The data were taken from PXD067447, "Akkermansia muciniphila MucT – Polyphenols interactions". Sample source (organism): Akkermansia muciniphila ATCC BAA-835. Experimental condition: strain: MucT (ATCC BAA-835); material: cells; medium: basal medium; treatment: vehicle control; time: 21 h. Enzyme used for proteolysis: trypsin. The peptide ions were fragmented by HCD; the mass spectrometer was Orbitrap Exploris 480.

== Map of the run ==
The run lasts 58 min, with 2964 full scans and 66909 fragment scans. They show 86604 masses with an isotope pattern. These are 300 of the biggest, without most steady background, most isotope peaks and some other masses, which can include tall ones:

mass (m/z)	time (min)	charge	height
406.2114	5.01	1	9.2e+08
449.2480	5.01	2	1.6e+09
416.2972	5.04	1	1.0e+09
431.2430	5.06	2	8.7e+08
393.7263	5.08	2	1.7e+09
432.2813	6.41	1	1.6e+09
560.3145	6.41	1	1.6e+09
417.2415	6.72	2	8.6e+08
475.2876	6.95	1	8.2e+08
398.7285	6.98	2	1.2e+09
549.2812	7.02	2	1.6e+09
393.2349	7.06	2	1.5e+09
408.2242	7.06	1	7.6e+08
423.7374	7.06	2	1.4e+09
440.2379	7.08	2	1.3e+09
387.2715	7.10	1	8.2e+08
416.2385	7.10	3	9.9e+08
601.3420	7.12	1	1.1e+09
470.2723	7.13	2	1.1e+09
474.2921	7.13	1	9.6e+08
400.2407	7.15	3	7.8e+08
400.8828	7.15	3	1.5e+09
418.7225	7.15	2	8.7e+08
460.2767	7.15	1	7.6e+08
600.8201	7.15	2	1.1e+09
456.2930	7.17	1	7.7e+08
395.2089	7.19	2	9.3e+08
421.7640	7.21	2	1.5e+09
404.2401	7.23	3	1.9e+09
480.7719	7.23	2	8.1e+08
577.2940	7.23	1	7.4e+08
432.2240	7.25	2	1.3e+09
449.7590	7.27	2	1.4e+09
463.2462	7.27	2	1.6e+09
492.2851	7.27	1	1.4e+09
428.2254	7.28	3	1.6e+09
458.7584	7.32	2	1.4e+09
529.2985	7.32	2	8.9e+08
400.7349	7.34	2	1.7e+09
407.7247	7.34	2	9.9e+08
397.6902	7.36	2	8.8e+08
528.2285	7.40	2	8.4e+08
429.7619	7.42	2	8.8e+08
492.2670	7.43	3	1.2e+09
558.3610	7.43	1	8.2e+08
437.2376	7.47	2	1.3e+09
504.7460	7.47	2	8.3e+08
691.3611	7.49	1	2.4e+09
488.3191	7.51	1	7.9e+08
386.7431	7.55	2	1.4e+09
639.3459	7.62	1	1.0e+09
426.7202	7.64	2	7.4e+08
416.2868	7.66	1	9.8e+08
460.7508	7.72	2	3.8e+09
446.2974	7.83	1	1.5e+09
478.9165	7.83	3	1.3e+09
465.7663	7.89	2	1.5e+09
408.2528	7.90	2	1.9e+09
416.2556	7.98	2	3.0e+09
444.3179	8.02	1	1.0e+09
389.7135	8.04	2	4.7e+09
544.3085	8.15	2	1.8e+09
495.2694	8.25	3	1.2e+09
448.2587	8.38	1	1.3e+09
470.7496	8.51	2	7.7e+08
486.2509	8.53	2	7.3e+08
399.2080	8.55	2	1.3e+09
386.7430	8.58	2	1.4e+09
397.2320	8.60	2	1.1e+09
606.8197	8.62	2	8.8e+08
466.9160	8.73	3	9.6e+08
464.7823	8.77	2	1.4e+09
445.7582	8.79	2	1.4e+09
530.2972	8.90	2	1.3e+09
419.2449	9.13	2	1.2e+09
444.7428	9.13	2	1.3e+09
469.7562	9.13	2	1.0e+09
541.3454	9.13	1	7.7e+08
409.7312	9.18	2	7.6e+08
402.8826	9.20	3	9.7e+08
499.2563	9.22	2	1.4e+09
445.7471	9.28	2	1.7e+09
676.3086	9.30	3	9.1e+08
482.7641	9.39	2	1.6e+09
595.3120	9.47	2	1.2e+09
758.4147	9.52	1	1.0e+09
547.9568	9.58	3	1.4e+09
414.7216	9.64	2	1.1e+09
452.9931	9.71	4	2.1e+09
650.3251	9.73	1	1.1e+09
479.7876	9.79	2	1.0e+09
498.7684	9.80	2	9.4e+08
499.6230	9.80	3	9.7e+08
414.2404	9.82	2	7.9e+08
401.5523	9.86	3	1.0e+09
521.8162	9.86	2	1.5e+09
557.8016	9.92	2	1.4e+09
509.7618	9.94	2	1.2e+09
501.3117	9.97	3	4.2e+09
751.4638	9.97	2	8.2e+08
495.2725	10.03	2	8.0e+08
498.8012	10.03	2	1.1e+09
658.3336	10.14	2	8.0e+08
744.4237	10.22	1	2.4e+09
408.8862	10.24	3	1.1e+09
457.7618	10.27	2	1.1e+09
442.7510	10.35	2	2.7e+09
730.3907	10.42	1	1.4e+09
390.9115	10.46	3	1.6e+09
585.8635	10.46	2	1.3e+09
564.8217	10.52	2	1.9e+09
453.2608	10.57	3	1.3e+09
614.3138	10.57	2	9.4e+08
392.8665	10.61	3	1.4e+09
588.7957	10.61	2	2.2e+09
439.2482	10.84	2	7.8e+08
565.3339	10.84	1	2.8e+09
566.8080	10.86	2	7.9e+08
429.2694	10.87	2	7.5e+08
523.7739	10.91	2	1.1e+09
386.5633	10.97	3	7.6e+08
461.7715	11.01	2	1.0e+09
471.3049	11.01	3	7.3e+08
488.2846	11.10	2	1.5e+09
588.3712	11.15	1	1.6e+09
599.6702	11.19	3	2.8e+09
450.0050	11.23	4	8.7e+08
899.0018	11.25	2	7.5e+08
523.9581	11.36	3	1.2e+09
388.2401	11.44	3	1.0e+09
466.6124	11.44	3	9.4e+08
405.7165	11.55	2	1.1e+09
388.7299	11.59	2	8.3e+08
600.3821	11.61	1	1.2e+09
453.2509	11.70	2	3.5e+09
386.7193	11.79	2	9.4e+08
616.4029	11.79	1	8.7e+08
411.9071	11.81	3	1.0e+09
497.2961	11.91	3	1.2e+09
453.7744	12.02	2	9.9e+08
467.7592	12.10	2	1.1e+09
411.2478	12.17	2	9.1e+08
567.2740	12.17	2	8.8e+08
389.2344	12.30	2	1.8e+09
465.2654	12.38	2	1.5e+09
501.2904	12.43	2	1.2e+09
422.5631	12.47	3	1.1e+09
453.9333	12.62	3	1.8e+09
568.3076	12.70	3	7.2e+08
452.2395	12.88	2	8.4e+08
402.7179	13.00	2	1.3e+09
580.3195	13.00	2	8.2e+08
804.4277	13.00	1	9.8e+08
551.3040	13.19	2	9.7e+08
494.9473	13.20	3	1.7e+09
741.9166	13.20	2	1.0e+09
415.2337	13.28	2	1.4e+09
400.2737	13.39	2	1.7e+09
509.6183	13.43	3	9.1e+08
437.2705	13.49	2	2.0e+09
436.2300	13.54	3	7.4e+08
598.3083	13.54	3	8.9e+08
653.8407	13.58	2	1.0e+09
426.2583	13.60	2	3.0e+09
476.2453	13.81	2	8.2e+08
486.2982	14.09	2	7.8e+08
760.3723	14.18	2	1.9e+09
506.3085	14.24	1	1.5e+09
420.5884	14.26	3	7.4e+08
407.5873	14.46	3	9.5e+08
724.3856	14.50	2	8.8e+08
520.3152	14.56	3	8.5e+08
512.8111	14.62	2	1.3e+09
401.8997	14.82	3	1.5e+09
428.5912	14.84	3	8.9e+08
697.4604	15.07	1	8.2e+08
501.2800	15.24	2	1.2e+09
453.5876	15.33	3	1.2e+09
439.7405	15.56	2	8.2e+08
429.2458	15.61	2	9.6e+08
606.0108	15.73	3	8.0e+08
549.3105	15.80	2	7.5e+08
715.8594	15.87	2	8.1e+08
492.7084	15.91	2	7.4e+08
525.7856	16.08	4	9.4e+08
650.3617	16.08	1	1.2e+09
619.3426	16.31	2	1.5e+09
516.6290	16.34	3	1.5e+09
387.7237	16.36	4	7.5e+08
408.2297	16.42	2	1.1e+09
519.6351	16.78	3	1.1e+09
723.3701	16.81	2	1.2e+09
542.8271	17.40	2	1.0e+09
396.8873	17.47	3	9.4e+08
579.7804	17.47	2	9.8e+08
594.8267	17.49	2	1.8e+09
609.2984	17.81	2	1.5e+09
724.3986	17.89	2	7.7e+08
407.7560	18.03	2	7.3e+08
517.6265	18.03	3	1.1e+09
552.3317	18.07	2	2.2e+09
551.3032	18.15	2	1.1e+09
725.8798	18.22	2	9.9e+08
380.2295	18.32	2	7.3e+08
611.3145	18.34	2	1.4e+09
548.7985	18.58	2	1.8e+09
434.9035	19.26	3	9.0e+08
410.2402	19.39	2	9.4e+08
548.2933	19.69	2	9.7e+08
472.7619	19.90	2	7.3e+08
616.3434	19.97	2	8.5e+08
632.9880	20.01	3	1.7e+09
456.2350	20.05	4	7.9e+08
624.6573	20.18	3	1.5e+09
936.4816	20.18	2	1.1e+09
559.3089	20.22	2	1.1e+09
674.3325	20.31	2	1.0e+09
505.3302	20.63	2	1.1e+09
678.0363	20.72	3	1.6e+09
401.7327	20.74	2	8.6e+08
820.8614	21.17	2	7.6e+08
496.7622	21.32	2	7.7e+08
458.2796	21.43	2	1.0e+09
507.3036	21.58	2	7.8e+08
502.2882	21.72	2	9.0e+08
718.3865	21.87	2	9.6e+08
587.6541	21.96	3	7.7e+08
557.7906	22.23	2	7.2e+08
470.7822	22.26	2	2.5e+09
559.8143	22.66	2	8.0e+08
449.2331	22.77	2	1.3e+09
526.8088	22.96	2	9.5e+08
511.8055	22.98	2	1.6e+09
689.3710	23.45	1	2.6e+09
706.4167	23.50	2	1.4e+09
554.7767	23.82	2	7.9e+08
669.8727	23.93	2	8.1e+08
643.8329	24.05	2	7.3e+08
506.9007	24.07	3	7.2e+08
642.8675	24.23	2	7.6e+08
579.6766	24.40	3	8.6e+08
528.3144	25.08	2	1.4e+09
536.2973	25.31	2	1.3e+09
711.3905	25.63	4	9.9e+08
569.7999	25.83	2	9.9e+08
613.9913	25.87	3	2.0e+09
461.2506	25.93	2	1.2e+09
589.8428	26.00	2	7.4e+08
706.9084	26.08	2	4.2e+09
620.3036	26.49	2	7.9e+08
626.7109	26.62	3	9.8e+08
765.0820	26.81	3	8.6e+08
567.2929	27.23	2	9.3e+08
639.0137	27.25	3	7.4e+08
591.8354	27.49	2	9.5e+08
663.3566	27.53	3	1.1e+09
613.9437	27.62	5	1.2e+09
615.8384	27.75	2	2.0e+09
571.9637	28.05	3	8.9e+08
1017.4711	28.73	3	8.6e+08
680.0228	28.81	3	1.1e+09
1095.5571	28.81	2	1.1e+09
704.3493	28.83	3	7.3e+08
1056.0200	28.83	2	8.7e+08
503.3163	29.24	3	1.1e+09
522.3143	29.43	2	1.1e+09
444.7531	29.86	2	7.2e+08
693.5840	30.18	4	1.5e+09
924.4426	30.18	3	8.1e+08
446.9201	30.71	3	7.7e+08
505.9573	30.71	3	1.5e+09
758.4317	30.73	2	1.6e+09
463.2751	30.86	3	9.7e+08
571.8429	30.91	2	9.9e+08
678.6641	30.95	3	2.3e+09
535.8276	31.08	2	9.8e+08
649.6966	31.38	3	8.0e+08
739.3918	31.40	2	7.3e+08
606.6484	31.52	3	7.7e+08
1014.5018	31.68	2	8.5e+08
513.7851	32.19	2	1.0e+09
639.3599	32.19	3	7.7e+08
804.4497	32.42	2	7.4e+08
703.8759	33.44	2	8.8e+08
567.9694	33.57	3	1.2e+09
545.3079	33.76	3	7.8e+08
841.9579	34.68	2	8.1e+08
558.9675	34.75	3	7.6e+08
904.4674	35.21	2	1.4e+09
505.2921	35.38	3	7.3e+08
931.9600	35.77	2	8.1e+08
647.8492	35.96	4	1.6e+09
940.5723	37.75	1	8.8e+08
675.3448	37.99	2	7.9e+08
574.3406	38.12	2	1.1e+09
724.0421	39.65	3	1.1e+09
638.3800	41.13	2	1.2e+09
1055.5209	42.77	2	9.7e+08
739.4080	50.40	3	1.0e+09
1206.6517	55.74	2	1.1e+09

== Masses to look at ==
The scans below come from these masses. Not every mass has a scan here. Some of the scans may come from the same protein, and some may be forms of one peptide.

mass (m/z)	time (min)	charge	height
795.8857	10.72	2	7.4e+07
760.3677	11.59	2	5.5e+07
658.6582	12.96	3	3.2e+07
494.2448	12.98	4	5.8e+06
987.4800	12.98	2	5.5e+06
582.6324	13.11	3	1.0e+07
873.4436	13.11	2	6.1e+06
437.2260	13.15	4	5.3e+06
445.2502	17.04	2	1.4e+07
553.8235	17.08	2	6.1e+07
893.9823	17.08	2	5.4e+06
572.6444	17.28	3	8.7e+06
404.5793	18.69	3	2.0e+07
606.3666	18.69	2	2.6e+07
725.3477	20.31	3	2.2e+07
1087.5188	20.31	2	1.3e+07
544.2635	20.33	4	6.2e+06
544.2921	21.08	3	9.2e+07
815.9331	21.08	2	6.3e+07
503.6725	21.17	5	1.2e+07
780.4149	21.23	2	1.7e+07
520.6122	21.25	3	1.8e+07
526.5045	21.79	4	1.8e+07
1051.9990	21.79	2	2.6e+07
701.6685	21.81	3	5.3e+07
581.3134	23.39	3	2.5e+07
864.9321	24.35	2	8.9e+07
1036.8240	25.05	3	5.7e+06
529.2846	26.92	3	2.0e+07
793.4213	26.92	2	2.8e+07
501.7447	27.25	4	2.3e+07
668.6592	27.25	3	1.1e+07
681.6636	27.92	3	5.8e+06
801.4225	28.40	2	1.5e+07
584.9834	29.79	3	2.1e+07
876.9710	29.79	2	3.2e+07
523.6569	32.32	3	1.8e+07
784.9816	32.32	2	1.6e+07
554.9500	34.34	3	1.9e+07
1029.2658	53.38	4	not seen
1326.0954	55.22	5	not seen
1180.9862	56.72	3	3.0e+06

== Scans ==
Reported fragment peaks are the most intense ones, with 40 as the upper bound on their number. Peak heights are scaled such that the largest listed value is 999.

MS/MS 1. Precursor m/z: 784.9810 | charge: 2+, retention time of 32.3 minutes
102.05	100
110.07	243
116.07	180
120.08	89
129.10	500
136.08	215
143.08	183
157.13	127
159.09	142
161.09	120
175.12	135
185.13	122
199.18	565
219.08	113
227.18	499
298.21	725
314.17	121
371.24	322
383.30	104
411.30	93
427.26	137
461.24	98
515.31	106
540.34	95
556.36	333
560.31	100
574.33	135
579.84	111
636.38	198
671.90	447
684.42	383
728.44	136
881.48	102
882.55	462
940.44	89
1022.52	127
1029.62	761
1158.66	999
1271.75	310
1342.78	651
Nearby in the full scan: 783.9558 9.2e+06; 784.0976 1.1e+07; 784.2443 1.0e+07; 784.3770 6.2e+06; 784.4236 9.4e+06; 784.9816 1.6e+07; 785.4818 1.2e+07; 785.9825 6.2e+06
Candidate: IIAIEFVVQGKPVR
Certainty: almost certain, 99%
Peak assignments: y1 (175.12) | y3 (371.24) | y5 (556.36) | y6 (684.42) | y8 (882.55) | y9 (1029.62) | y9++ (515.31) | y10 (1158.66) | y10++ (579.84) | y11 (1271.75) | y11++ (636.38) | y12 (1342.78) | y12++ (671.90) | y13++ (728.44) | b2 (227.18) | b3 (298.21) | b4 (411.30) | b5 (540.34) | a2 (199.18) | a4 (383.30) | internal IA-CO (157.13) | internal IA (185.13) | internal AIE (314.17) | internal IAIE (427.26) | internal AIEF (461.24) | imm. E (102.05) | imm. F (120.08)

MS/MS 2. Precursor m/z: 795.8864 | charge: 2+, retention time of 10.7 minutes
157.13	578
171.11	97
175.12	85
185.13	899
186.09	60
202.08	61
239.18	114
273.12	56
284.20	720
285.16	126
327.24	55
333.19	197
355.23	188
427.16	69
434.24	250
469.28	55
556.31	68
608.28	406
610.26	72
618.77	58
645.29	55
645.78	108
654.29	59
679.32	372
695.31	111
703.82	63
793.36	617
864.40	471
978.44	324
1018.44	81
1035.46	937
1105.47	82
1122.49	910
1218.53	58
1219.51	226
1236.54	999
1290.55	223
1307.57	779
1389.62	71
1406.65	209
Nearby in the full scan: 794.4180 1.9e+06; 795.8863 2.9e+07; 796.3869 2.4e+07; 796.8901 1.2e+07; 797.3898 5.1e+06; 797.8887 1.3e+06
Candidate: AIVANSGNANAC[Propionamide]TGTR
Certainty: highly likely, 90%
Peak assignments: y1 (175.12) | y3 (333.19) | y4 (434.24) | y5 (608.28) | y6 (679.32) | y7 (793.36) | y8 (864.40) | y9 (978.44) | y10 (1035.46) | y11 (1122.49) | y12 (1236.54) | y12++ (618.77) | y13 (1307.57) | y13++ (654.29) | y14 (1406.65) | y14++ (703.82) | b2 (185.13) | b3 (284.20) | b4 (355.23) | b5 (469.28) | b6 (556.31) | y10-NH3 (1018.44) | y11-NH3 (1105.47) | y12-H2O (1218.53) | y12-NH3 (1219.51) | y12-NH3++ (610.26) | y13-NH3 (1290.55) | y13-H2O++ (645.29) | y13-NH3++ (645.78) | y14-NH3 (1389.62) | y14-NH3++ (695.31) | a2 (157.13) | a4 (327.24) | internal VA (171.11) | internal AN (186.09) | internal NS (202.08) | internal ANS (273.12) | internal VAN (285.16)

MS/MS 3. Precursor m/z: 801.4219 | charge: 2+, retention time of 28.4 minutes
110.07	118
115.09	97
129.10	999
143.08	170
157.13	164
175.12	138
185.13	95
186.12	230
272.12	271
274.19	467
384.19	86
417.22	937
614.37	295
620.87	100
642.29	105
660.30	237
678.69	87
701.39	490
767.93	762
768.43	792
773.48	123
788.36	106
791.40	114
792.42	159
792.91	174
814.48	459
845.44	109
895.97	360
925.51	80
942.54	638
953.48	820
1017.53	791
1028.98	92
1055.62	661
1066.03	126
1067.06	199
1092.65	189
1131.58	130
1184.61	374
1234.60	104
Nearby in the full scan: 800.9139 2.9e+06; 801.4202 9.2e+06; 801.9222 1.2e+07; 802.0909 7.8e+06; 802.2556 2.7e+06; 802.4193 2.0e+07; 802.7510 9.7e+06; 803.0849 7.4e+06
Candidate: CTDGK[Acetyl]LQLSPIAGTR
Certainty: about even, 50%
Other candidates: [Acetyl]-CTDGKLQLSPIAGTR [about even, 40%]
Peak assignments for the first candidate: y1 (175.12) | y6 (614.37) | y7 (701.39) | y8 (814.48) | y9 (942.54) | y10 (1055.62) | b6 (660.30) | b7 (788.36) | y9-NH3 (925.51) | b6-H2O (642.29) | precursor-H2O++ (792.42) | precursor-NH3++ (792.91)

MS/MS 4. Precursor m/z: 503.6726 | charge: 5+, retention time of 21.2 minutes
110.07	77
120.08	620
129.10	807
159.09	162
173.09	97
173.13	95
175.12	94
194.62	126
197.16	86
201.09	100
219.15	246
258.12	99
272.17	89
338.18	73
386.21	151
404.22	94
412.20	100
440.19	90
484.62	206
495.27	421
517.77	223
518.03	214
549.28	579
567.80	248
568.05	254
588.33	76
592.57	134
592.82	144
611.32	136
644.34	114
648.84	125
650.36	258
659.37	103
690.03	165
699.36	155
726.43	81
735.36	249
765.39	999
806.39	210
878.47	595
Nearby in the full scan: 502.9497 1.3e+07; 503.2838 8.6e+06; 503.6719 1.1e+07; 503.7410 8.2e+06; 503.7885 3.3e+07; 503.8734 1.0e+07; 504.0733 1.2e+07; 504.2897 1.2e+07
Candidate: FVTVHVTGGRTEDEAKKAAEAVAK
Certainty: about even, 60%
Other candidates: other [about even, 40%]
Peak assignments: y7 (659.37) | y18+++ (611.32) | y19+++ (644.34) | y20+++ (690.03) | y1-H2O (129.10) | a2 (219.15) | imm. H (110.07) | imm. F (120.08)
Further peaks fit a co-eluting peptide: EAAWYNPR/2 at m/z 503.74, with y1 (175.12) | b2 (201.09) | y2 (272.17) | y3 (386.21) | y4 (549.28) | y5 (735.36) | y6 (806.39)

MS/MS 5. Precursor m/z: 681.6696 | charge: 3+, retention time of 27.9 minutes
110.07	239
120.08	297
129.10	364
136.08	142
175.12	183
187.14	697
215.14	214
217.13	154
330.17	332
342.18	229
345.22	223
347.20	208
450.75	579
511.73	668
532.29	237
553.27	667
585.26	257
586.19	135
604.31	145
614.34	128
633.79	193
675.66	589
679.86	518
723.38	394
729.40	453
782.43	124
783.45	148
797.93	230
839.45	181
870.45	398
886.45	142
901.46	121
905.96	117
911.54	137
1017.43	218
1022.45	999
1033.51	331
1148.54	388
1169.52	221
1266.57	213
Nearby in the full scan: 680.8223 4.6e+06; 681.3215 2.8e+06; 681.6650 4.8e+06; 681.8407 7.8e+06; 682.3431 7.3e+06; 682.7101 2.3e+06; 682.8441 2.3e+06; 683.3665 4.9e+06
Candidate: ECSEHVMLVDLGRNDLGR
Certainty: highly likely, 90%
Peak assignments: y1 (175.12) | y3 (345.22) | y8++ (450.75) | y11++ (614.34) | y12++ (679.86) | y13++ (729.40) | y14++ (797.93) | y16++ (905.96) | y16+++ (604.31) | b5 (586.19) | precursor-H2O+++ (675.66) | imm. H (110.07)

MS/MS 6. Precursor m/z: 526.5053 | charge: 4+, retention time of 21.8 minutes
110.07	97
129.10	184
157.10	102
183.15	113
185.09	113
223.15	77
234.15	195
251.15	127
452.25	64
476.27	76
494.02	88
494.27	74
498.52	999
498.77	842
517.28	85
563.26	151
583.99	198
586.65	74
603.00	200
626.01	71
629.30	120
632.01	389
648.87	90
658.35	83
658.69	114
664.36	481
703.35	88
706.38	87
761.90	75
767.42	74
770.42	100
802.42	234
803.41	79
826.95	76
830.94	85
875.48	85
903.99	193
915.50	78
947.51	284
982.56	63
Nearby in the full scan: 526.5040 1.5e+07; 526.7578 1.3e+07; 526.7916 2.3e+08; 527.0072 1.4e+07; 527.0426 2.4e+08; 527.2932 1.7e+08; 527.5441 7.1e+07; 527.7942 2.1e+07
Candidate: DLSHAPLHGAEEPSVGEVCR
Certainty: about even, 60%
Other candidates: other [about even, 40%]
Peak assignments: y5 (563.26) | b12++ (629.30) | imm. H (110.07)

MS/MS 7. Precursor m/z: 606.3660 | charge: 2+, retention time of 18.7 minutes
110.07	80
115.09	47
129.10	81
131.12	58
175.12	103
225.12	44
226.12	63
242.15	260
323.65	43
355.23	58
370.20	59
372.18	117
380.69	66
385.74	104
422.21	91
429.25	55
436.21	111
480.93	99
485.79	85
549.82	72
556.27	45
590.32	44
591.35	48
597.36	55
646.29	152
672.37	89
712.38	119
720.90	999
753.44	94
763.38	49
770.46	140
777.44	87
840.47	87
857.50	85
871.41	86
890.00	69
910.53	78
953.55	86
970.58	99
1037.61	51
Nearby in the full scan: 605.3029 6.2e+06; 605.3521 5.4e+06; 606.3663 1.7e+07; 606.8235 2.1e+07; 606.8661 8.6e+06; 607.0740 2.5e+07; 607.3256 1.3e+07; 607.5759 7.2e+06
Candidate: LQLSPIAGTRR
Certainty: almost certain, 99%
Peak assignments: y1 (175.12) | y7 (770.46) | y7++ (385.74) | y8 (857.50) | y8++ (429.25) | y9 (970.58) | y9++ (485.79) | y10++ (549.82) | b2 (242.15) | b3 (355.23) | b10 (1037.61) | y7-NH3 (753.44) | y8-NH3 (840.47) | y9-NH3 (953.55) | b2-NH3 (225.12) | precursor-H2O++ (597.36)

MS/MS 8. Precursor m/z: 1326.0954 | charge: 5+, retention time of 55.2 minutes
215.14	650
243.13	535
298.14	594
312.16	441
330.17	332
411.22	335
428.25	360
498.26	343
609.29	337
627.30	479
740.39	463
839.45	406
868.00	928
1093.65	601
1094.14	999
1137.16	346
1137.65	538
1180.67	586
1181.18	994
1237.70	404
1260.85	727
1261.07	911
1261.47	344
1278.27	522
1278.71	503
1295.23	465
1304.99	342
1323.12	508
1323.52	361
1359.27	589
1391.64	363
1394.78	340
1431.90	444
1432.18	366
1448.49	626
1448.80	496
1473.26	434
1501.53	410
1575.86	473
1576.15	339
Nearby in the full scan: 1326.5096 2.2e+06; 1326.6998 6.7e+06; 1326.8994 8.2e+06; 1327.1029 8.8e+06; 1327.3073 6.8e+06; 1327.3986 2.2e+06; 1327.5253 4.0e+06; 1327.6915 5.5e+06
Candidate: no confident match

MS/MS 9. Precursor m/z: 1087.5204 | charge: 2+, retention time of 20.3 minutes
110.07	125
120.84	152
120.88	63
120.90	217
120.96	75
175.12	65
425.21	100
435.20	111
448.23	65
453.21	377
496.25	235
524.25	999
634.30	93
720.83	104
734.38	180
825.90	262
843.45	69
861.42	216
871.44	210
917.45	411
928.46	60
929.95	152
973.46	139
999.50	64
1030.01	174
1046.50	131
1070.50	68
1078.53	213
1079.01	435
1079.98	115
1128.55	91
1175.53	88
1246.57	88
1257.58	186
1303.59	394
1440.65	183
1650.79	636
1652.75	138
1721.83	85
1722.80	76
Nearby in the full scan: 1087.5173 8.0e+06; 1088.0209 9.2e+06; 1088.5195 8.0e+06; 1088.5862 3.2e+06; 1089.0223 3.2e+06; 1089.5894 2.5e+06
Candidate: DLSHAPLHGAEEPSVGEVC[Propionamide]R
Certainty: more likely than not, 75%
Other candidates: other [less likely, 25%]
Peak assignments: y1 (175.12) | y3 (448.23) | y5 (634.30) | y8 (917.45) | y9 (1046.50) | y10 (1175.53) | y11 (1246.57) | y12 (1303.59) | y13 (1440.65) | y13++ (720.83) | y15 (1650.79) | y15++ (825.90) | y16 (1721.83) | y16++ (861.42) | y17++ (929.95) | y18++ (973.46) | y19++ (1030.01) | b4 (453.21) | b5 (524.25) | b7 (734.38) | b8 (871.44) | b9 (928.46) | b10 (999.50) | b11 (1128.55) | b12 (1257.58) | b4-H2O (435.20) | a4 (425.21) | a5 (496.25) | a8 (843.45) | precursor-NH3++ (1079.01) | imm. H (110.07)

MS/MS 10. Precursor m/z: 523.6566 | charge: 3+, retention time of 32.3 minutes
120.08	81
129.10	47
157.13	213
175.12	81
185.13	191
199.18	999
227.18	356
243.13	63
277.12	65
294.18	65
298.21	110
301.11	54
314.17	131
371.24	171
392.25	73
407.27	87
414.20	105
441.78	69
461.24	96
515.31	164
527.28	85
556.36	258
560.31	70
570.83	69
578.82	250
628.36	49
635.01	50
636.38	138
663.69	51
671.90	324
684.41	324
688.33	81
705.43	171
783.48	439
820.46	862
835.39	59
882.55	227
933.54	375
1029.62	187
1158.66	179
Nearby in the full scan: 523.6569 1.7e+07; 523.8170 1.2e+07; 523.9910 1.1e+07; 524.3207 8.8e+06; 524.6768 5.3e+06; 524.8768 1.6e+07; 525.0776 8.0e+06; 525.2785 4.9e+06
The same neutral mass as scan 1, in a different charge state and at about the same time. Recurring here: scan 1's y5, y6, y8, y9, y9++, y10, y11++ and y12++.
Candidate: IIAIEFVVQGKPVR
Certainty: almost certain, 99%
Peak assignments: y1 (175.12) | y3 (371.24) | y5 (556.36) | y6 (684.41) | y7 (783.48) | y7++ (392.25) | y8 (882.55) | y8++ (441.78) | y9 (1029.62) | y9++ (515.31) | y10 (1158.66) | y11++ (636.38) | y12++ (671.90) | b2 (227.18) | b3 (298.21) | y10-H2O++ (570.83) | a2 (199.18) | internal IA-CO (157.13) | internal IA (185.13) | internal IE (243.13) | internal EF (277.12) | internal AIE (314.17) | internal AIEF (461.24) | imm. F (120.08)
Further peaks fit a co-eluting peptide: ILDGQILFK/2 at m/z 523.82, with y2 (294.18) | y3 (407.27) | b5 (527.28) | y6 (705.43) | y7 (820.46) | y8 (933.54)

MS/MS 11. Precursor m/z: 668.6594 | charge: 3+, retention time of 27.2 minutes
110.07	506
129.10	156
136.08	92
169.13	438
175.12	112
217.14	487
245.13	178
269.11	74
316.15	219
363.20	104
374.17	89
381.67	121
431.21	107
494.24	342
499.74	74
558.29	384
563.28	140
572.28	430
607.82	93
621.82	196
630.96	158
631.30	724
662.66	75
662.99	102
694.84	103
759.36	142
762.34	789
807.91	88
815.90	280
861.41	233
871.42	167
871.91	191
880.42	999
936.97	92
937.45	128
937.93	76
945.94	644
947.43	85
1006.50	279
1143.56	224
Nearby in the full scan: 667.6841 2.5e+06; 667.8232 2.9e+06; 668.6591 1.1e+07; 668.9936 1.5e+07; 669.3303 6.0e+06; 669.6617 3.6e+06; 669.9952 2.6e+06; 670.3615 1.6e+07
Candidate: LMEIERFSHVMHMTSR
Certainty: almost certain, 99%
Peak assignments: y1 (175.12) | y3 (363.20) | y4 (494.24) | y5 (631.30) | y5++ (316.15) | y6 (762.34) | y6++ (381.67) | y7 (861.41) | y7++ (431.21) | y8++ (499.74) | y11++ (694.84) | y12++ (759.36) | y13++ (815.90) | y14++ (880.42) | y15++ (945.94) | y15+++ (630.96) | b2 (245.13) | b3 (374.17) | b8 (1006.50) | b9 (1143.56) | b9++ (572.28) | b10++ (621.82) | b14++ (871.91) | y14-H2O++ (871.42) | b9-H2O++ (563.28) | a2 (217.14) | precursor-H2O+++ (662.66) | precursor-NH3+++ (662.99) | internal MH (269.11) | imm. H (110.07)

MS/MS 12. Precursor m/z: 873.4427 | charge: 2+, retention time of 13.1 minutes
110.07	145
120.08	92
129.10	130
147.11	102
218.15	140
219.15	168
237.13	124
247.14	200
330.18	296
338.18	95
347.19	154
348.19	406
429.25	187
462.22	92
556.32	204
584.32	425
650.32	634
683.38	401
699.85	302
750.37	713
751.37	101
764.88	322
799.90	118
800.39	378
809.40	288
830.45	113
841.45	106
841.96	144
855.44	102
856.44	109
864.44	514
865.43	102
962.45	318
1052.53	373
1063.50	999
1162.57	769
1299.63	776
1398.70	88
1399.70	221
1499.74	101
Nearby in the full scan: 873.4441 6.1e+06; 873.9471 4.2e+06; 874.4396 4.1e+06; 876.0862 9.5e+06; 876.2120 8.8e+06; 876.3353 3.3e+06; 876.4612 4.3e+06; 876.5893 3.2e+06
Candidate: FVTVHVTGGRTEDEAK
Certainty: almost certain, 99%
Peak assignments: y1 (147.11) | y2 (218.15) | y3 (347.19) | y4 (462.22) | y9 (962.45) | y10 (1063.50) | y11 (1162.57) | y12 (1299.63) | y12++ (650.32) | y13 (1398.70) | y13++ (699.85) | y14 (1499.74) | y14++ (750.37) | y15++ (799.90) | b2 (247.14) | b3 (348.19) | b5 (584.32) | b6 (683.38) | b8 (841.45) | b13 (1399.70) | b14++ (764.88) | b15++ (800.39) | y1-H2O (129.10) | b3-H2O (330.18) | b4-H2O (429.25) | a2 (219.15) | a5 (556.32) | precursor-H2O++ (864.44) | internal VH (237.13) | internal TVH (338.18) | imm. H (110.07) | imm. F (120.08)

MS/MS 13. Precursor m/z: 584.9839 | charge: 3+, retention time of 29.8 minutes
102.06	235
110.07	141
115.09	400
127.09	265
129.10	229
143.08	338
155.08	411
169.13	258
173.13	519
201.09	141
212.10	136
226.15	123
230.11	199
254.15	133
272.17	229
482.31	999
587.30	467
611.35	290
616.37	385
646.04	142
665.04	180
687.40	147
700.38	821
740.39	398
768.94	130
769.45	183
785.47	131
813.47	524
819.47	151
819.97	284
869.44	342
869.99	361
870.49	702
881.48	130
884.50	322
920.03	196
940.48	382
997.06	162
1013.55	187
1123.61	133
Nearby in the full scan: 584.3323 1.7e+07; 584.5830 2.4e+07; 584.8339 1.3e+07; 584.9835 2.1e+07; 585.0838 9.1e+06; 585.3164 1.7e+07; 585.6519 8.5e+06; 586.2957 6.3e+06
Candidate: VRAMEILAEEEPLPR
Certainty: almost certain, 99%
Peak assignments: y2 (272.17) | y4 (482.31) | y5 (611.35) | y6 (740.39) | y7 (869.44) | y8 (940.48) | b5 (587.30) | b6 (700.38) | b7 (813.47) | b8 (884.50) | b9 (1013.55) | a7 (785.47) | internal AE (201.09) | imm. E (102.06)
Further peaks fit a co-eluting peptide: AASIGPVTTATLKELGHAPSITAK/4 at m/z 584.33, with b2 (143.08) | b3 (230.11) | y6 (616.37) | y7 (687.40) | y9 (881.48) | y11 (1123.61)

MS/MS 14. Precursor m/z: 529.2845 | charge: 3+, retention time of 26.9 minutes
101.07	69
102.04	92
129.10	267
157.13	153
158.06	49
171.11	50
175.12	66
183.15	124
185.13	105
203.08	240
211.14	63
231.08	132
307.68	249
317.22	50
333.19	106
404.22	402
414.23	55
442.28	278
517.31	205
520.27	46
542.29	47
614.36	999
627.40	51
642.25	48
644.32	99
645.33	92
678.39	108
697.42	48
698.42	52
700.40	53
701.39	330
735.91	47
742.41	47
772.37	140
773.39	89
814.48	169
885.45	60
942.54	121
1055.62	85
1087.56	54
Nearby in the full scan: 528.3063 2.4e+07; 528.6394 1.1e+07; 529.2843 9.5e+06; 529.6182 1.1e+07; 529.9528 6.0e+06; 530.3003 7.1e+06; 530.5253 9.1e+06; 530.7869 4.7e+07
Candidate: [Delta:H(2)C(2)]-CTDGKLQLSPIAGTR
Certainty: highly likely, 85%
Other candidates: other [less likely, 15%]
Peak assignments: y1 (175.12) | y3 (333.19) | y4 (404.22) | y5 (517.31) | y6 (614.36) | y6++ (307.68) | y7 (701.39) | y8 (814.48) | y9 (942.54) | y10 (1055.62) | y13++ (678.39) | b2 (231.08) | b7 (772.37) | b8 (885.45) | a1 (102.04) | a2 (203.08) | internal IA-CO (157.13) | internal PI-CO (183.15) | internal IA (185.13) | internal PI (211.14) | internal DGKL (414.23) | imm. Q (101.07)

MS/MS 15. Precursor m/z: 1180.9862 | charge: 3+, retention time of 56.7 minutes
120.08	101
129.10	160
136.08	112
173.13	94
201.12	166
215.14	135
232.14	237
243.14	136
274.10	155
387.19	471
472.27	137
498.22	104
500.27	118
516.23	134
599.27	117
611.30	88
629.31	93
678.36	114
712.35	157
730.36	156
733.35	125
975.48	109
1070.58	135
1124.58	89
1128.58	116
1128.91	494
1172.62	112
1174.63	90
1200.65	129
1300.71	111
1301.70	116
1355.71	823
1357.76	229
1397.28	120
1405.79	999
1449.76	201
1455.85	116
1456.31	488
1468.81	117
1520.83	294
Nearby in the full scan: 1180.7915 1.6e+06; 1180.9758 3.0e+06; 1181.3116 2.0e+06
Candidate: LSADLETPISLFLSLTQNKIPGLLLESAEVDGR isolated at M+1
Certainty: highly likely, 90%
Peak assignments: y2 (232.14) | y7 (733.35) | y9 (975.48) | y13 (1355.71) | y13++ (678.36) | y14 (1468.81) | y20++ (1070.58) | y22++ (1200.65) | y24++ (1300.71) | y26++ (1405.79) | y27++ (1456.31) | y28++ (1520.83) | b2 (201.12) | b4 (387.19) | b5 (500.27) | b6 (629.31) | b7 (730.36) | y26-NH3++ (1397.28) | b6-H2O (611.30) | b7-H2O (712.35) | a2 (173.13) | a5 (472.27) | precursor-H2O+++ (1174.63) | internal LT (215.14) | internal LE (243.14) | internal SAD (274.10) | imm. F (120.08)

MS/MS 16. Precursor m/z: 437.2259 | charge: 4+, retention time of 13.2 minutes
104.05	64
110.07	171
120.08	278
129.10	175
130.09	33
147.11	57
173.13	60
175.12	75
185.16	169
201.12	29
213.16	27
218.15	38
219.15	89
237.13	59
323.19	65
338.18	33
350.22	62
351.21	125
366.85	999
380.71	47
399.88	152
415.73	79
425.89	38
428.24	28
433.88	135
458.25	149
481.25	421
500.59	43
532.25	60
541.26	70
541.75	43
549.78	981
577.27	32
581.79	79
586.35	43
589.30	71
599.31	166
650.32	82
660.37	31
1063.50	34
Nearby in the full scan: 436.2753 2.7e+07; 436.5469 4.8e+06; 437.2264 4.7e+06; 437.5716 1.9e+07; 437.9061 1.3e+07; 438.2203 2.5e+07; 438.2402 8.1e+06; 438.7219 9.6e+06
Same neutral mass as scan 12, at another charge and at about the same time. Shared peaks include that scan's y1, y2, y10 and y12++.
Candidate: FVTVHVTGGRTEDEAK
Certainty: highly likely, 90%
Peak assignments: y1 (147.11) | y2 (218.15) | y10 (1063.50) | y10++ (532.25) | y11++ (581.79) | y12++ (650.32) | y12+++ (433.88) | y14+++ (500.59) | y1-H2O (129.10) | y1-NH3 (130.09) | y2-NH3 (201.12) | a2 (219.15) | internal TVH (338.18) | imm. H (110.07) | imm. F (120.08)

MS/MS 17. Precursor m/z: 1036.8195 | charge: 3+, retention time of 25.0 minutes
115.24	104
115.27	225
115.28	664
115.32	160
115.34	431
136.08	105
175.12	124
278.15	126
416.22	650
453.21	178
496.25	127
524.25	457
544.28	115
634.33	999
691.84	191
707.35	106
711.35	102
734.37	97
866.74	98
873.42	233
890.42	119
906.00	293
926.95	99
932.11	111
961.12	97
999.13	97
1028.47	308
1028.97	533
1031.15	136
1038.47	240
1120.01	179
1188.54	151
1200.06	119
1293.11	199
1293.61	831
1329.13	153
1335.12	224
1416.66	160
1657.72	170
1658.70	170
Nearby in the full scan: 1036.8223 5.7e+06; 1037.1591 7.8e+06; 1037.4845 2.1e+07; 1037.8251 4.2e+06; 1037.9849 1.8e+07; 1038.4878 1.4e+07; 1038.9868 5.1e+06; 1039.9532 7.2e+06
Candidate: DLSHAPLHGAEEPSVGEVCRTPDQAAYMK
Certainty: about even, 60%
Other candidates: other [about even, 40%]
Peak assignments: y2 (278.15) | y6 (711.35) | y12++ (691.84) | y24++ (1293.11) | b4 (453.21) | b5 (524.25) | b7 (734.37) | a5 (496.25) | precursor-NH3+++ (1031.15) | imm. Y (136.08)

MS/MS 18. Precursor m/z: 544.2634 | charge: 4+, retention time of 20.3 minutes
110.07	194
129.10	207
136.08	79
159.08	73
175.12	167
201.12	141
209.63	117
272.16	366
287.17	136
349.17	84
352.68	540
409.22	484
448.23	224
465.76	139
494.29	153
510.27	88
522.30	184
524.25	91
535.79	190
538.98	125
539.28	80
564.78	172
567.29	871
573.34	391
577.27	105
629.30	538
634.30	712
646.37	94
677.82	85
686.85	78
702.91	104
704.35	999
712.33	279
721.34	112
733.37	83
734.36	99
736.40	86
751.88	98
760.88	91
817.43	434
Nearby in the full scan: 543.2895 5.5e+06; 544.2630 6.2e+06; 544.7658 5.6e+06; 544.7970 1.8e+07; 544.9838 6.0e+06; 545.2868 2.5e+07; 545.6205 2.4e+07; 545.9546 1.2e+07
Candidate: DLSHAPLHGAEEPSVGEVC[Propionamide]R
Certainty: highly likely, 90%
Peak assignments: y1 (175.12) | y2 (349.17) | y3 (448.23) | y4 (577.27) | y5 (634.30) | y6 (733.37) | b5 (524.25) | b11++ (564.78) | b12++ (629.30) | b13++ (677.82) | b14++ (721.34) | b14-H2O++ (712.33) | a2 (201.12) | internal LSHA (409.22) | imm. H (110.07)

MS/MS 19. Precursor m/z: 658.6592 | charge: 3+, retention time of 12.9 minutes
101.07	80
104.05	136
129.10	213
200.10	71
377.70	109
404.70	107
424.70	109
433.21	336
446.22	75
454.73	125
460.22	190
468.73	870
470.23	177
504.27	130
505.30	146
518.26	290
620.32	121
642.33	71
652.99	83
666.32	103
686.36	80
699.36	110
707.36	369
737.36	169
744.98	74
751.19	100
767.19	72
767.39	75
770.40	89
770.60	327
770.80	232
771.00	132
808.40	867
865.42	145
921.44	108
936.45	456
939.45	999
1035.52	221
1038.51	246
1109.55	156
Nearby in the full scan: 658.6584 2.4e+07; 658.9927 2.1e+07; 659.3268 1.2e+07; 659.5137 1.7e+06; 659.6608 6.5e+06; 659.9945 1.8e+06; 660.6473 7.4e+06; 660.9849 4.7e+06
Candidate: DKGHEVAQAVMTSDTKEK
Certainty: almost certain, 99%
Peak assignments: y4 (505.30) | y5 (620.32) | y6 (707.36) | y7 (808.40) | y7++ (404.70) | y8 (939.45) | y8++ (470.23) | y9 (1038.51) | y10 (1109.55) | b6 (666.32) | b7 (737.36) | b8 (865.42) | b8++ (433.21) | b9 (936.45) | b9++ (468.73) | b10 (1035.52) | b10++ (518.26) | y1-H2O (129.10) | y8-H2O (921.44) | b8-NH3++ (424.70) | b9-NH3++ (460.22) | precursor-NH3+++ (652.99) | internal AQ (200.10) | imm. Q (101.07) | imm. M (104.05)

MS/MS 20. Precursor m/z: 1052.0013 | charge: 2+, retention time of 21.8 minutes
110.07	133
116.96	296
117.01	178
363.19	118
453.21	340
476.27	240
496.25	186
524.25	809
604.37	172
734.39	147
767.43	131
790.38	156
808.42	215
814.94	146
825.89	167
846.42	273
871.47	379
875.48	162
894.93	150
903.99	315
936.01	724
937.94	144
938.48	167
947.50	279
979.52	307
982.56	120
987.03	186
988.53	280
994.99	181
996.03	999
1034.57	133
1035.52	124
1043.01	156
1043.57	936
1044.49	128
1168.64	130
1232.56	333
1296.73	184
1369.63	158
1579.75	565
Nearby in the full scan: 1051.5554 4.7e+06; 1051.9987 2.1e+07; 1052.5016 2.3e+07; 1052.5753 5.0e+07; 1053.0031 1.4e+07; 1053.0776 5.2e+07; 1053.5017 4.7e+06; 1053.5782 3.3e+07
Candidate: DLSHAPLHGAEEPSVGEVCR
Certainty: highly likely, 90%
Peak assignments: y8 (846.42) | y12 (1232.56) | y13 (1369.63) | y15 (1579.75) | y15++ (790.38) | y16++ (825.89) | y18++ (937.94) | b4 (453.21) | b5 (524.25) | b7 (734.39) | a5 (496.25) | imm. H (110.07)
Further peaks fit a co-eluting peptide: IPSGPIQDKWSKYKLESK/2 at m/z 1052.58, with y3 (363.19) | y4 (476.27) | y5 (604.37) | y6 (767.43) | b8 (808.42) | y8 (982.56) | y9 (1168.64) | y10 (1296.73)

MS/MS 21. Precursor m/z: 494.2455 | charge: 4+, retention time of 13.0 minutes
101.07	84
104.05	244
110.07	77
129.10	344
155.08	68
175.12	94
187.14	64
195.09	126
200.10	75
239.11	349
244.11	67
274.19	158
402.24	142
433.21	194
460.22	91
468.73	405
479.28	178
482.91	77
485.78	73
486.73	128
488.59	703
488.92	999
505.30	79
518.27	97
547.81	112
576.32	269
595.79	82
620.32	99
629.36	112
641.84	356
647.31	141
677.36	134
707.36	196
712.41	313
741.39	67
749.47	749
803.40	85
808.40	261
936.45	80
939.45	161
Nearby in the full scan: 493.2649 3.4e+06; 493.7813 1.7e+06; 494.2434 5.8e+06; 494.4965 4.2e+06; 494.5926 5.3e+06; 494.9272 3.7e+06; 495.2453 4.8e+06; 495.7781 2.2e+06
The same neutral mass as scan 19, at another charge and at about the same time. Shared peaks include that scan's b9, b9++, b10++, y4, y5, y6, y7 and y8.
Candidate: DKGHEVAQAVMTSDTKEK
Certainty: highly likely, 90%
Peak assignments: y4 (505.30) | y5 (620.32) | y6 (707.36) | y7 (808.40) | y8 (939.45) | b8++ (433.21) | b9 (936.45) | b9++ (468.73) | b10++ (518.27) | y1-H2O (129.10) | b9-NH3++ (460.22) | imm. Q (101.07) | imm. M (104.05) | imm. H (110.07)

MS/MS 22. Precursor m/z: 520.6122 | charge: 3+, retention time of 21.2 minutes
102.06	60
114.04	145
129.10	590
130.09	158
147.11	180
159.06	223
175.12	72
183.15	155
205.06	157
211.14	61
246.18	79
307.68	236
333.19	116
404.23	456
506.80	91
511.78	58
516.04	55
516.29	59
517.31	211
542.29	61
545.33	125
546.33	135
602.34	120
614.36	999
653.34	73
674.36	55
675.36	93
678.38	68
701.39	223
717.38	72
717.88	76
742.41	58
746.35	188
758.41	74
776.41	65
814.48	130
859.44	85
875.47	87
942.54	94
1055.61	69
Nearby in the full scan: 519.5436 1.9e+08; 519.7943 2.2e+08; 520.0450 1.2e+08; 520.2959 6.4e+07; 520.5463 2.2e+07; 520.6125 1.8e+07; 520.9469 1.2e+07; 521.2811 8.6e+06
Relative to scan 14, this peptide measures about 26.02 Da lighter. Recurring here: scan 14's y5, y6, y6++, y7, y8, y9, y10 and y13++. Shifted by that mass: scan 14's b2 to 205.06, b7 to 746.35.
Candidate: CTDGKLQLSPIAGTR
Certainty: almost certain, 99%
Peak assignments: y1 (175.12) | y3 (333.19) | y4 (404.23) | y5 (517.31) | y6 (614.36) | y6++ (307.68) | y7 (701.39) | y8 (814.48) | y9 (942.54) | y10 (1055.61) | y13++ (678.38) | b2 (205.06) | b7 (746.35) | internal PI-CO (183.15) | internal PI (211.14)

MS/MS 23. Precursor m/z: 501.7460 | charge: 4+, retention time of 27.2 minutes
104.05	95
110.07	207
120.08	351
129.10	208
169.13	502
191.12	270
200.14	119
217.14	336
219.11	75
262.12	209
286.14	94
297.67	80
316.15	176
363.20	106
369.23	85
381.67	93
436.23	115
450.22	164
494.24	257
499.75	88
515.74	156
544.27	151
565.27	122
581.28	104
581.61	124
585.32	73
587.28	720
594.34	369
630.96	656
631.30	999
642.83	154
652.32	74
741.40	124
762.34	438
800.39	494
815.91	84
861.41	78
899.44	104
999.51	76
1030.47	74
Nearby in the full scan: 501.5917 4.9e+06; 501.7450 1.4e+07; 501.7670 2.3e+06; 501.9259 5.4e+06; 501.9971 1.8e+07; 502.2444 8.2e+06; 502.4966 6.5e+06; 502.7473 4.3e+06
Same neutral mass as scan 11, at another charge and at about the same time. Recurring here: that scan's y4, y5, y5++, y6, y6++, y7, y13++ and y15+++.
Candidate: LMEIERFSHVMHMTSR
Certainty: almost certain, 99%
Peak assignments: y3 (363.20) | y4 (494.24) | y5 (631.30) | y5++ (316.15) | y6 (762.34) | y6++ (381.67) | y7 (861.41) | y13++ (815.91) | y13+++ (544.27) | y14+++ (587.28) | y15+++ (630.96) | b14+++ (581.61) | a2 (217.14) | imm. M (104.05) | imm. H (110.07) | imm. F (120.08)

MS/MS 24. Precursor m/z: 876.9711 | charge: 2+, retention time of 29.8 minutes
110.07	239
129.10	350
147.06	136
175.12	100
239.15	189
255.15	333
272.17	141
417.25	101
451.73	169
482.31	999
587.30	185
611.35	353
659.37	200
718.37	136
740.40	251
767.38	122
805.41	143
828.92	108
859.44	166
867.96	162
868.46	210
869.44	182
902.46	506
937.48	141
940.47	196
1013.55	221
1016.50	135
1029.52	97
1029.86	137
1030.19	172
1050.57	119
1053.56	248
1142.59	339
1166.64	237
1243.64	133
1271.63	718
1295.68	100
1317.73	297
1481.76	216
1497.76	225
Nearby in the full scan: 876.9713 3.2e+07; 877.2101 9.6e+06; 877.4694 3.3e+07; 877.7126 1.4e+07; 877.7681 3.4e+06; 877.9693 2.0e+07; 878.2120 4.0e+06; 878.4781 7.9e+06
Same neutral mass as scan 13, at another charge and at about the same time. Recurring here: scan 13's b5, b9, y2, y4, y5, y6, y7 and y8.
Candidate: VRAMEILAEEEPLPR
Certainty: almost certain, 99%
Peak assignments: y1 (175.12) | y2 (272.17) | y4 (482.31) | y5 (611.35) | y6 (740.40) | y7 (869.44) | y8 (940.47) | y9 (1053.56) | y10 (1166.64) | y11 (1295.68) | y13 (1497.76) | b5 (587.30) | b9 (1013.55) | b10 (1142.59) | b11 (1271.63) | b13 (1481.76) | y2-NH3 (255.15) | b2-NH3 (239.15) | a11 (1243.64) | precursor-H2O++ (867.96) | precursor-NH3++ (868.46)
Further peaks fit a co-eluting peptide: MDTSLKLHGLVAAVHTPFKADGSLNPSSVDAQAK/4 at m/z 877.21, with y7 (718.37) | y8 (805.41) | y9 (902.46) | y10 (1016.50)

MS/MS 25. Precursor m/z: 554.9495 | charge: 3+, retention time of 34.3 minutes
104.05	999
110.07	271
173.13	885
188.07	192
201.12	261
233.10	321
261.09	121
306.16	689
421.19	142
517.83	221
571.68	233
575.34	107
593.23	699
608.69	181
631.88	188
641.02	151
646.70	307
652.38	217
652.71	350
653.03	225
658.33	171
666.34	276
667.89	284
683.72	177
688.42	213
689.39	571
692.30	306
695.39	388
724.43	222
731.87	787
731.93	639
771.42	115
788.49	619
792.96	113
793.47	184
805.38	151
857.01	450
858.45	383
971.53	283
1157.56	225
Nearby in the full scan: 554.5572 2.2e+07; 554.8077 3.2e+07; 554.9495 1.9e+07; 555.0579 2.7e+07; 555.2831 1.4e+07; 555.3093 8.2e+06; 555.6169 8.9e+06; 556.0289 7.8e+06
Candidate: SLMQRLELVGDDMR
Certainty: almost certain, 99%
Peak assignments: y2 (306.16) | y3 (421.19) | y5 (593.23) | y6 (692.30) | y7 (805.38) | y11++ (666.34) | y12++ (731.87) | b2 (201.12) | b7 (858.45) | b8 (971.53) | a2 (173.13) | imm. M (104.05)

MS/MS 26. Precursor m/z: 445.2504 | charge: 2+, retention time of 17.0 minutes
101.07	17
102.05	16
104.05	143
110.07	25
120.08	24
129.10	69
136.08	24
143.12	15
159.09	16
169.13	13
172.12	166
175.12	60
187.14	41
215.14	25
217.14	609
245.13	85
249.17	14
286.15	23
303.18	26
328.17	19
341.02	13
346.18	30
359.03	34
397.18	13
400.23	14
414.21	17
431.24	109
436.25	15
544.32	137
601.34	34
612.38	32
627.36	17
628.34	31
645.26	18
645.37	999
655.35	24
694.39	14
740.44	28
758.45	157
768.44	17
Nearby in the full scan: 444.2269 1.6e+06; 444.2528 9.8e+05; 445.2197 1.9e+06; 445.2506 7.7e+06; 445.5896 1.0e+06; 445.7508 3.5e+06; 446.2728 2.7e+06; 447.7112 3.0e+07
Candidate: MITLQQR
Certainty: almost certain, 99%
Peak assignments: y1 (175.12) | y2 (303.18) | y3 (431.24) | y4 (544.32) | y5 (645.37) | y6 (758.45) | b2 (245.13) | b3 (346.18) | y2-NH3 (286.15) | y3-NH3 (414.21) | y5-H2O (627.36) | y5-NH3 (628.34) | y6-H2O (740.44) | b3-H2O (328.17) | a2 (217.14) | precursor-H2O++ (436.25) | internal IT-CO (187.14) | internal IT (215.14) | imm. Q (101.07) | imm. M (104.05)

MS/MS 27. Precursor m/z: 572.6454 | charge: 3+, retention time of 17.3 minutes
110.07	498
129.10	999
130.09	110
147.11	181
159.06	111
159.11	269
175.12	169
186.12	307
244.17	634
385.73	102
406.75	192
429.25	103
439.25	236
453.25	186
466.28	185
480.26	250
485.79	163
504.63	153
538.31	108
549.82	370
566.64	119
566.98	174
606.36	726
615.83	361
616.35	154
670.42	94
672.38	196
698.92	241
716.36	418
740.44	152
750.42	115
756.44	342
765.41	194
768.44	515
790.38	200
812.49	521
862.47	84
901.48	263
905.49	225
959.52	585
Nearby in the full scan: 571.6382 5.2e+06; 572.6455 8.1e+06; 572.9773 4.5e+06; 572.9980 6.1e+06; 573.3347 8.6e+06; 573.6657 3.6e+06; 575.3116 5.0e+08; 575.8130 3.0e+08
Compared with scan 22, this peptide measures about 156.10 Da heavier. The peaks in common include that scan's y1. Moved by the same mass, divided by the ion's charge: scan 22's y6++ to 385.73 (y7++ here), y13++ to 756.44 (y14++ here).
Candidate: CTDGKLQLSPIAGTRR
Certainty: almost certain, 99%
Peak assignments: y1 (175.12) | y7++ (385.73) | y8++ (429.25) | y9++ (485.79) | y10++ (549.82) | y11++ (606.36) | y12++ (670.42) | y13++ (698.92) | y13+++ (466.28) | y14++ (756.44) | y14+++ (504.63) | y15+++ (538.31) | precursor-H2O+++ (566.64) | precursor-NH3+++ (566.98)

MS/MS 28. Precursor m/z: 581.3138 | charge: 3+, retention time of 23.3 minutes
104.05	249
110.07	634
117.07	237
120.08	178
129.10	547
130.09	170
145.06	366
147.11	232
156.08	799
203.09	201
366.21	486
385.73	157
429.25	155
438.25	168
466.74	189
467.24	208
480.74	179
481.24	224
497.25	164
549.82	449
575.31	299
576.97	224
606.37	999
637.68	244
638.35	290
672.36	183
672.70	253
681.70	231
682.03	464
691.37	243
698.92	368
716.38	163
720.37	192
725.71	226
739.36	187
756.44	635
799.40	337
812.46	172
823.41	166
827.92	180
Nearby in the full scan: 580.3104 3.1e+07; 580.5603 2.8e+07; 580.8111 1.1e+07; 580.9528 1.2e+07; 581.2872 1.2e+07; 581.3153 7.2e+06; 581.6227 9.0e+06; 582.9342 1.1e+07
Candidate: [Delta:H(2)C(2)]-CTDGKLQLSPIAGTRR
Certainty: less likely, 35%
Other candidates: other [more likely than not, 65%]
Peak assignments: y7++ (385.73) | y8++ (429.25) | y10++ (549.82) | y11++ (606.37) | y13++ (698.92) | y14++ (756.44) | a2 (203.09) | precursor-H2O+++ (575.31)

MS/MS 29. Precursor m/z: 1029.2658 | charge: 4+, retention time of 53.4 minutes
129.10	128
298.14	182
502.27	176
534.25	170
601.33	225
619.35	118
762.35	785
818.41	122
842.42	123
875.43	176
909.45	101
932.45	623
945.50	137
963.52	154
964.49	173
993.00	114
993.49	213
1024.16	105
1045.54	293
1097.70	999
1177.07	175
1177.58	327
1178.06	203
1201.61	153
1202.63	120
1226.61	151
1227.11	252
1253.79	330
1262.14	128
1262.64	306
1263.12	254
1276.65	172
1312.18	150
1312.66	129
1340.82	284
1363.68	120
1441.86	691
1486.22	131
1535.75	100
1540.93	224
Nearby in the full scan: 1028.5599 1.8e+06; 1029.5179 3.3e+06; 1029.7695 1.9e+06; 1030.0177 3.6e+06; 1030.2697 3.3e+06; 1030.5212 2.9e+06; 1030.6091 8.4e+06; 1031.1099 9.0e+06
Candidate: unassigned

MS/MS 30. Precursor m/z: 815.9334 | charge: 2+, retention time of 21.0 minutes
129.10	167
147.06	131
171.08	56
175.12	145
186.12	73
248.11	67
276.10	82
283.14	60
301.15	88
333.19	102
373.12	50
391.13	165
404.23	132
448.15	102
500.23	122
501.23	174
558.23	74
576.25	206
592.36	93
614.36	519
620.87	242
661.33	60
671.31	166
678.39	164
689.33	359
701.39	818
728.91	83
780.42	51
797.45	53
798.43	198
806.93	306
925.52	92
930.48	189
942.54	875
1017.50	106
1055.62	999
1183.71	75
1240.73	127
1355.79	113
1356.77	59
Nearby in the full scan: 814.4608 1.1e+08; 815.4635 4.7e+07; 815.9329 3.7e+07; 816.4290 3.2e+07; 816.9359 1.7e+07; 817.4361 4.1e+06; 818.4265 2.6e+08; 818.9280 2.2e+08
Against scan 22, this peptide measures about 71.04 Da heavier. The peaks in common include that scan's y1, y3, y4, y6, y7, y9, y10 and y13++. Moved by the same mass: scan 22's b2 to 276.10.
Candidate: C[Propionamide]TDGKLQLSPIAGTR
Certainty: highly likely, 90%
Peak assignments: y1 (175.12) | y3 (333.19) | y4 (404.23) | y6 (614.36) | y7 (701.39) | y9 (942.54) | y10 (1055.62) | y11 (1183.71) | y11++ (592.36) | y12 (1240.73) | y12++ (620.87) | y13++ (678.39) | y14++ (728.91) | b2 (276.10) | b3 (391.13) | b4 (448.15) | b5 (576.25) | b6 (689.33) | b8 (930.48) | b9 (1017.50) | y8-NH3 (797.45) | y9-NH3 (925.52) | b3-H2O (373.12) | b5-H2O (558.23) | b6-H2O (671.31) | a1 (147.06) | a2 (248.11) | a6 (661.33) | precursor-H2O++ (806.93) | internal GK (186.12) | internal DGK (301.15)

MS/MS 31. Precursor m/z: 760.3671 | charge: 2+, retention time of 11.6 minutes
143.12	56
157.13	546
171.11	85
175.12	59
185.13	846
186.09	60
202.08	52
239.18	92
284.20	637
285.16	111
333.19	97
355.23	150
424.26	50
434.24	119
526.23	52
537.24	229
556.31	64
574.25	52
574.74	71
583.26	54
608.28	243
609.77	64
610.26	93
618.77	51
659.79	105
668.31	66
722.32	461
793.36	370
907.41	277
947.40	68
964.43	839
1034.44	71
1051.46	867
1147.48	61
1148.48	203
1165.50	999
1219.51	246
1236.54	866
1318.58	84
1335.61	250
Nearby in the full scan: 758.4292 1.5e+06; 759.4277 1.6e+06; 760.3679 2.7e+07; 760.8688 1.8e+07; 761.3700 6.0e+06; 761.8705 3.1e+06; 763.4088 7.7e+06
Compared with scan 2, the neutral mass is about 71.04 Da lighter. Shared peaks include scan 2's b2, b3, b4, b6, y1, y3 and y4. Moved by the same mass: that scan's y5 to 537.24, y6 to 608.28, y7 to 722.32, y8 to 793.36, y9 to 907.41.
Candidate: AIVANSGNANACTGTR
Certainty: almost certain, 99%
Peak assignments: y1 (175.12) | y3 (333.19) | y4 (434.24) | y5 (537.24) | y6 (608.28) | y7 (722.32) | y8 (793.36) | y9 (907.41) | y10 (964.43) | y11 (1051.46) | y11++ (526.23) | y12 (1165.50) | y12++ (583.26) | y13 (1236.54) | y13++ (618.77) | y14 (1335.61) | y14++ (668.31) | b2 (185.13) | b3 (284.20) | b4 (355.23) | b6 (556.31) | y10-NH3 (947.40) | y11-NH3 (1034.44) | y12-H2O (1147.48) | y12-NH3 (1148.48) | y12-H2O++ (574.25) | y12-NH3++ (574.74) | y13-NH3 (1219.51) | y13-H2O++ (609.77) | y13-NH3++ (610.26) | y14-NH3 (1318.58) | y14-NH3++ (659.79) | a2 (157.13) | internal VA-CO (143.12) | internal VA (171.11) | internal AN (186.09) | internal NS (202.08) | internal VAN (285.16)

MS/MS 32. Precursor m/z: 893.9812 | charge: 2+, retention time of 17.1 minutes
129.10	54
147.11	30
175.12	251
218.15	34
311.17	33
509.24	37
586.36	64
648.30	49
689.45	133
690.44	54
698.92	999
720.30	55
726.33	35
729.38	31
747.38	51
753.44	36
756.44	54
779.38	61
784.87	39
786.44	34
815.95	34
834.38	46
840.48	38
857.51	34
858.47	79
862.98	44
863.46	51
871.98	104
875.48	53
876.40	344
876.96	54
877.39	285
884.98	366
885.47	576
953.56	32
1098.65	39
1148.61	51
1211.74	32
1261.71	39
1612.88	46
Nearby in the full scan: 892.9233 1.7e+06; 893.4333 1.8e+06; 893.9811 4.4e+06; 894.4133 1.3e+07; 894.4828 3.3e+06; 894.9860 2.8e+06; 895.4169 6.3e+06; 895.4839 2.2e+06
Candidate: C[Propionamide]TDGKLQLSPIAGTRR
Certainty: about even, 40%
Other candidates: other [about even, 60%]
Peak assignments: y1 (175.12) | y8 (857.51) | y10 (1098.65) | y11 (1211.74) | y13++ (698.92) | y14++ (756.44) | b15 (1612.88) | y7-NH3 (753.44) | y8-NH3 (840.48) | y9-NH3 (953.56) | precursor-H2O++ (884.98) | precursor-NH3++ (885.47)

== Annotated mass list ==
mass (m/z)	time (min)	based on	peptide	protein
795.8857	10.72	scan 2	AIVANSGNANAC[Propionamide]TGTR	argJ
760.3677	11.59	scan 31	AIVANSGNANACTGTR	argJ
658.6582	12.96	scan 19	DKGHEVAQAVMTSDTKEK	argJ
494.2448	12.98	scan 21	DKGHEVAQAVMTSDTKEK	argJ
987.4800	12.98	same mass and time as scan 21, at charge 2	DKGHEVAQAVMTSDTKEK	argJ
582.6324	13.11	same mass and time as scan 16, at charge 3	FVTVHVTGGRTEDEAK	argJ
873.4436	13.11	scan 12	FVTVHVTGGRTEDEAK	argJ
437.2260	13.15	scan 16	FVTVHVTGGRTEDEAK	argJ
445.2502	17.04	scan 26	MITLQQR	Anthranilate synthase (B2ULG5)
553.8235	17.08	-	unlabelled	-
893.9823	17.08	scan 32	C[Propionamide]TDGKLQLSPIAGTRR (only a guess)	Anthranilate synthase (B2ULG5), if the peptide is right
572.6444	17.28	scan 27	CTDGKLQLSPIAGTRR	Anthranilate synthase (B2ULG5)
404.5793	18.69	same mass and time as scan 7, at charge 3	LQLSPIAGTRR	Anthranilate synthase (B2ULG5)
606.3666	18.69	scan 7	LQLSPIAGTRR	Anthranilate synthase (B2ULG5)
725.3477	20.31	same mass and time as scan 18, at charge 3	DLSHAPLHGAEEPSVGEVC[Propionamide]R	Anthranilate synthase (B2ULG5)
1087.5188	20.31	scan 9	DLSHAPLHGAEEPSVGEVC[Propionamide]R (uncertain)	Anthranilate synthase (B2ULG5), if the peptide is right
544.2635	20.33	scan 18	DLSHAPLHGAEEPSVGEVC[Propionamide]R	Anthranilate synthase (B2ULG5)
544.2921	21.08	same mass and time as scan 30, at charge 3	C[Propionamide]TDGKLQLSPIAGTR	Anthranilate synthase (B2ULG5)
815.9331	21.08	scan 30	C[Propionamide]TDGKLQLSPIAGTR	Anthranilate synthase (B2ULG5)
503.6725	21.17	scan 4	FVTVHVTGGRTEDEAKKAAEAVAK (uncertain)	argJ, if the peptide is right
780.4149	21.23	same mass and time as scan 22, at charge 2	CTDGKLQLSPIAGTR	Anthranilate synthase (B2ULG5)
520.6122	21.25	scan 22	CTDGKLQLSPIAGTR	Anthranilate synthase (B2ULG5)
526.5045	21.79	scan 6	DLSHAPLHGAEEPSVGEVCR (uncertain)	Anthranilate synthase (B2ULG5), if the peptide is right
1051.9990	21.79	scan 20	DLSHAPLHGAEEPSVGEVCR	Anthranilate synthase (B2ULG5)
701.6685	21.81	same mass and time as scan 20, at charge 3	DLSHAPLHGAEEPSVGEVCR	Anthranilate synthase (B2ULG5)
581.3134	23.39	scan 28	[Delta:H(2)C(2)]-CTDGKLQLSPIAGTRR (only a guess)	Anthranilate synthase (B2ULG5), if the peptide is right
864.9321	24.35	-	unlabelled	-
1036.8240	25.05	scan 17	DLSHAPLHGAEEPSVGEVCRTPDQAAYMK (uncertain)	Anthranilate synthase (B2ULG5), if the peptide is right
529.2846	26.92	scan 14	[Delta:H(2)C(2)]-CTDGKLQLSPIAGTR	Anthranilate synthase (B2ULG5)
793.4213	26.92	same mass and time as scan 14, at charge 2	[Delta:H(2)C(2)]-CTDGKLQLSPIAGTR	Anthranilate synthase (B2ULG5)
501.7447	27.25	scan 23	LMEIERFSHVMHMTSR	Anthranilate synthase (B2ULG5)
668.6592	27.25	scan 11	LMEIERFSHVMHMTSR	Anthranilate synthase (B2ULG5)
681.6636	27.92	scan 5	ECSEHVMLVDLGRNDLGR	Anthranilate synthase (B2ULG5)
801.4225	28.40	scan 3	CTDGK[Acetyl]LQLSPIAGTR (site uncertain)	Anthranilate synthase (B2ULG5)
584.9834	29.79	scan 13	VRAMEILAEEEPLPR	Anthranilate synthase (B2ULG5)
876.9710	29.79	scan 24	VRAMEILAEEEPLPR	Anthranilate synthase (B2ULG5)
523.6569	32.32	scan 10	IIAIEFVVQGKPVR	argJ
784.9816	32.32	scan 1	IIAIEFVVQGKPVR	argJ
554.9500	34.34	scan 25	SLMQRLELVGDDMR	Anthranilate synthase (B2ULG5)
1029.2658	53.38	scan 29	unlabelled	-
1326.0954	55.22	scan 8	unlabelled	-
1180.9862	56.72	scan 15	LSADLETPISLFLSLTQNKIPGLLLESAEVDGR isolated at M+1	Anthranilate synthase (B2ULG5)

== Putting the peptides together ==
- Scans 1, 2, 10, 12, 16, 19, 21 and 31: 4 peptides of Arginine biosynthesis bifunctional protein ArgJ (argJ, B2UKZ7). These scans cover residues 77-92, 146-177 and 283-298 of its 417 residues. Scan 4 may belong here too.
- Scans 3, 5, 7, 11, 13, 14, 15, 18, 20, 22, 23, 24, 25, 26, 27 and 30: 10 peptides of Anthranilate synthase (Amuc_1531, B2ULG5). These scans cover residues 1-7, 11-43, 91-104, 167-186, 263-278, 299-316, 328-343 and 373-387 of its 463 residues. Scans 6, 9, 17, 28 and 32 may belong here too.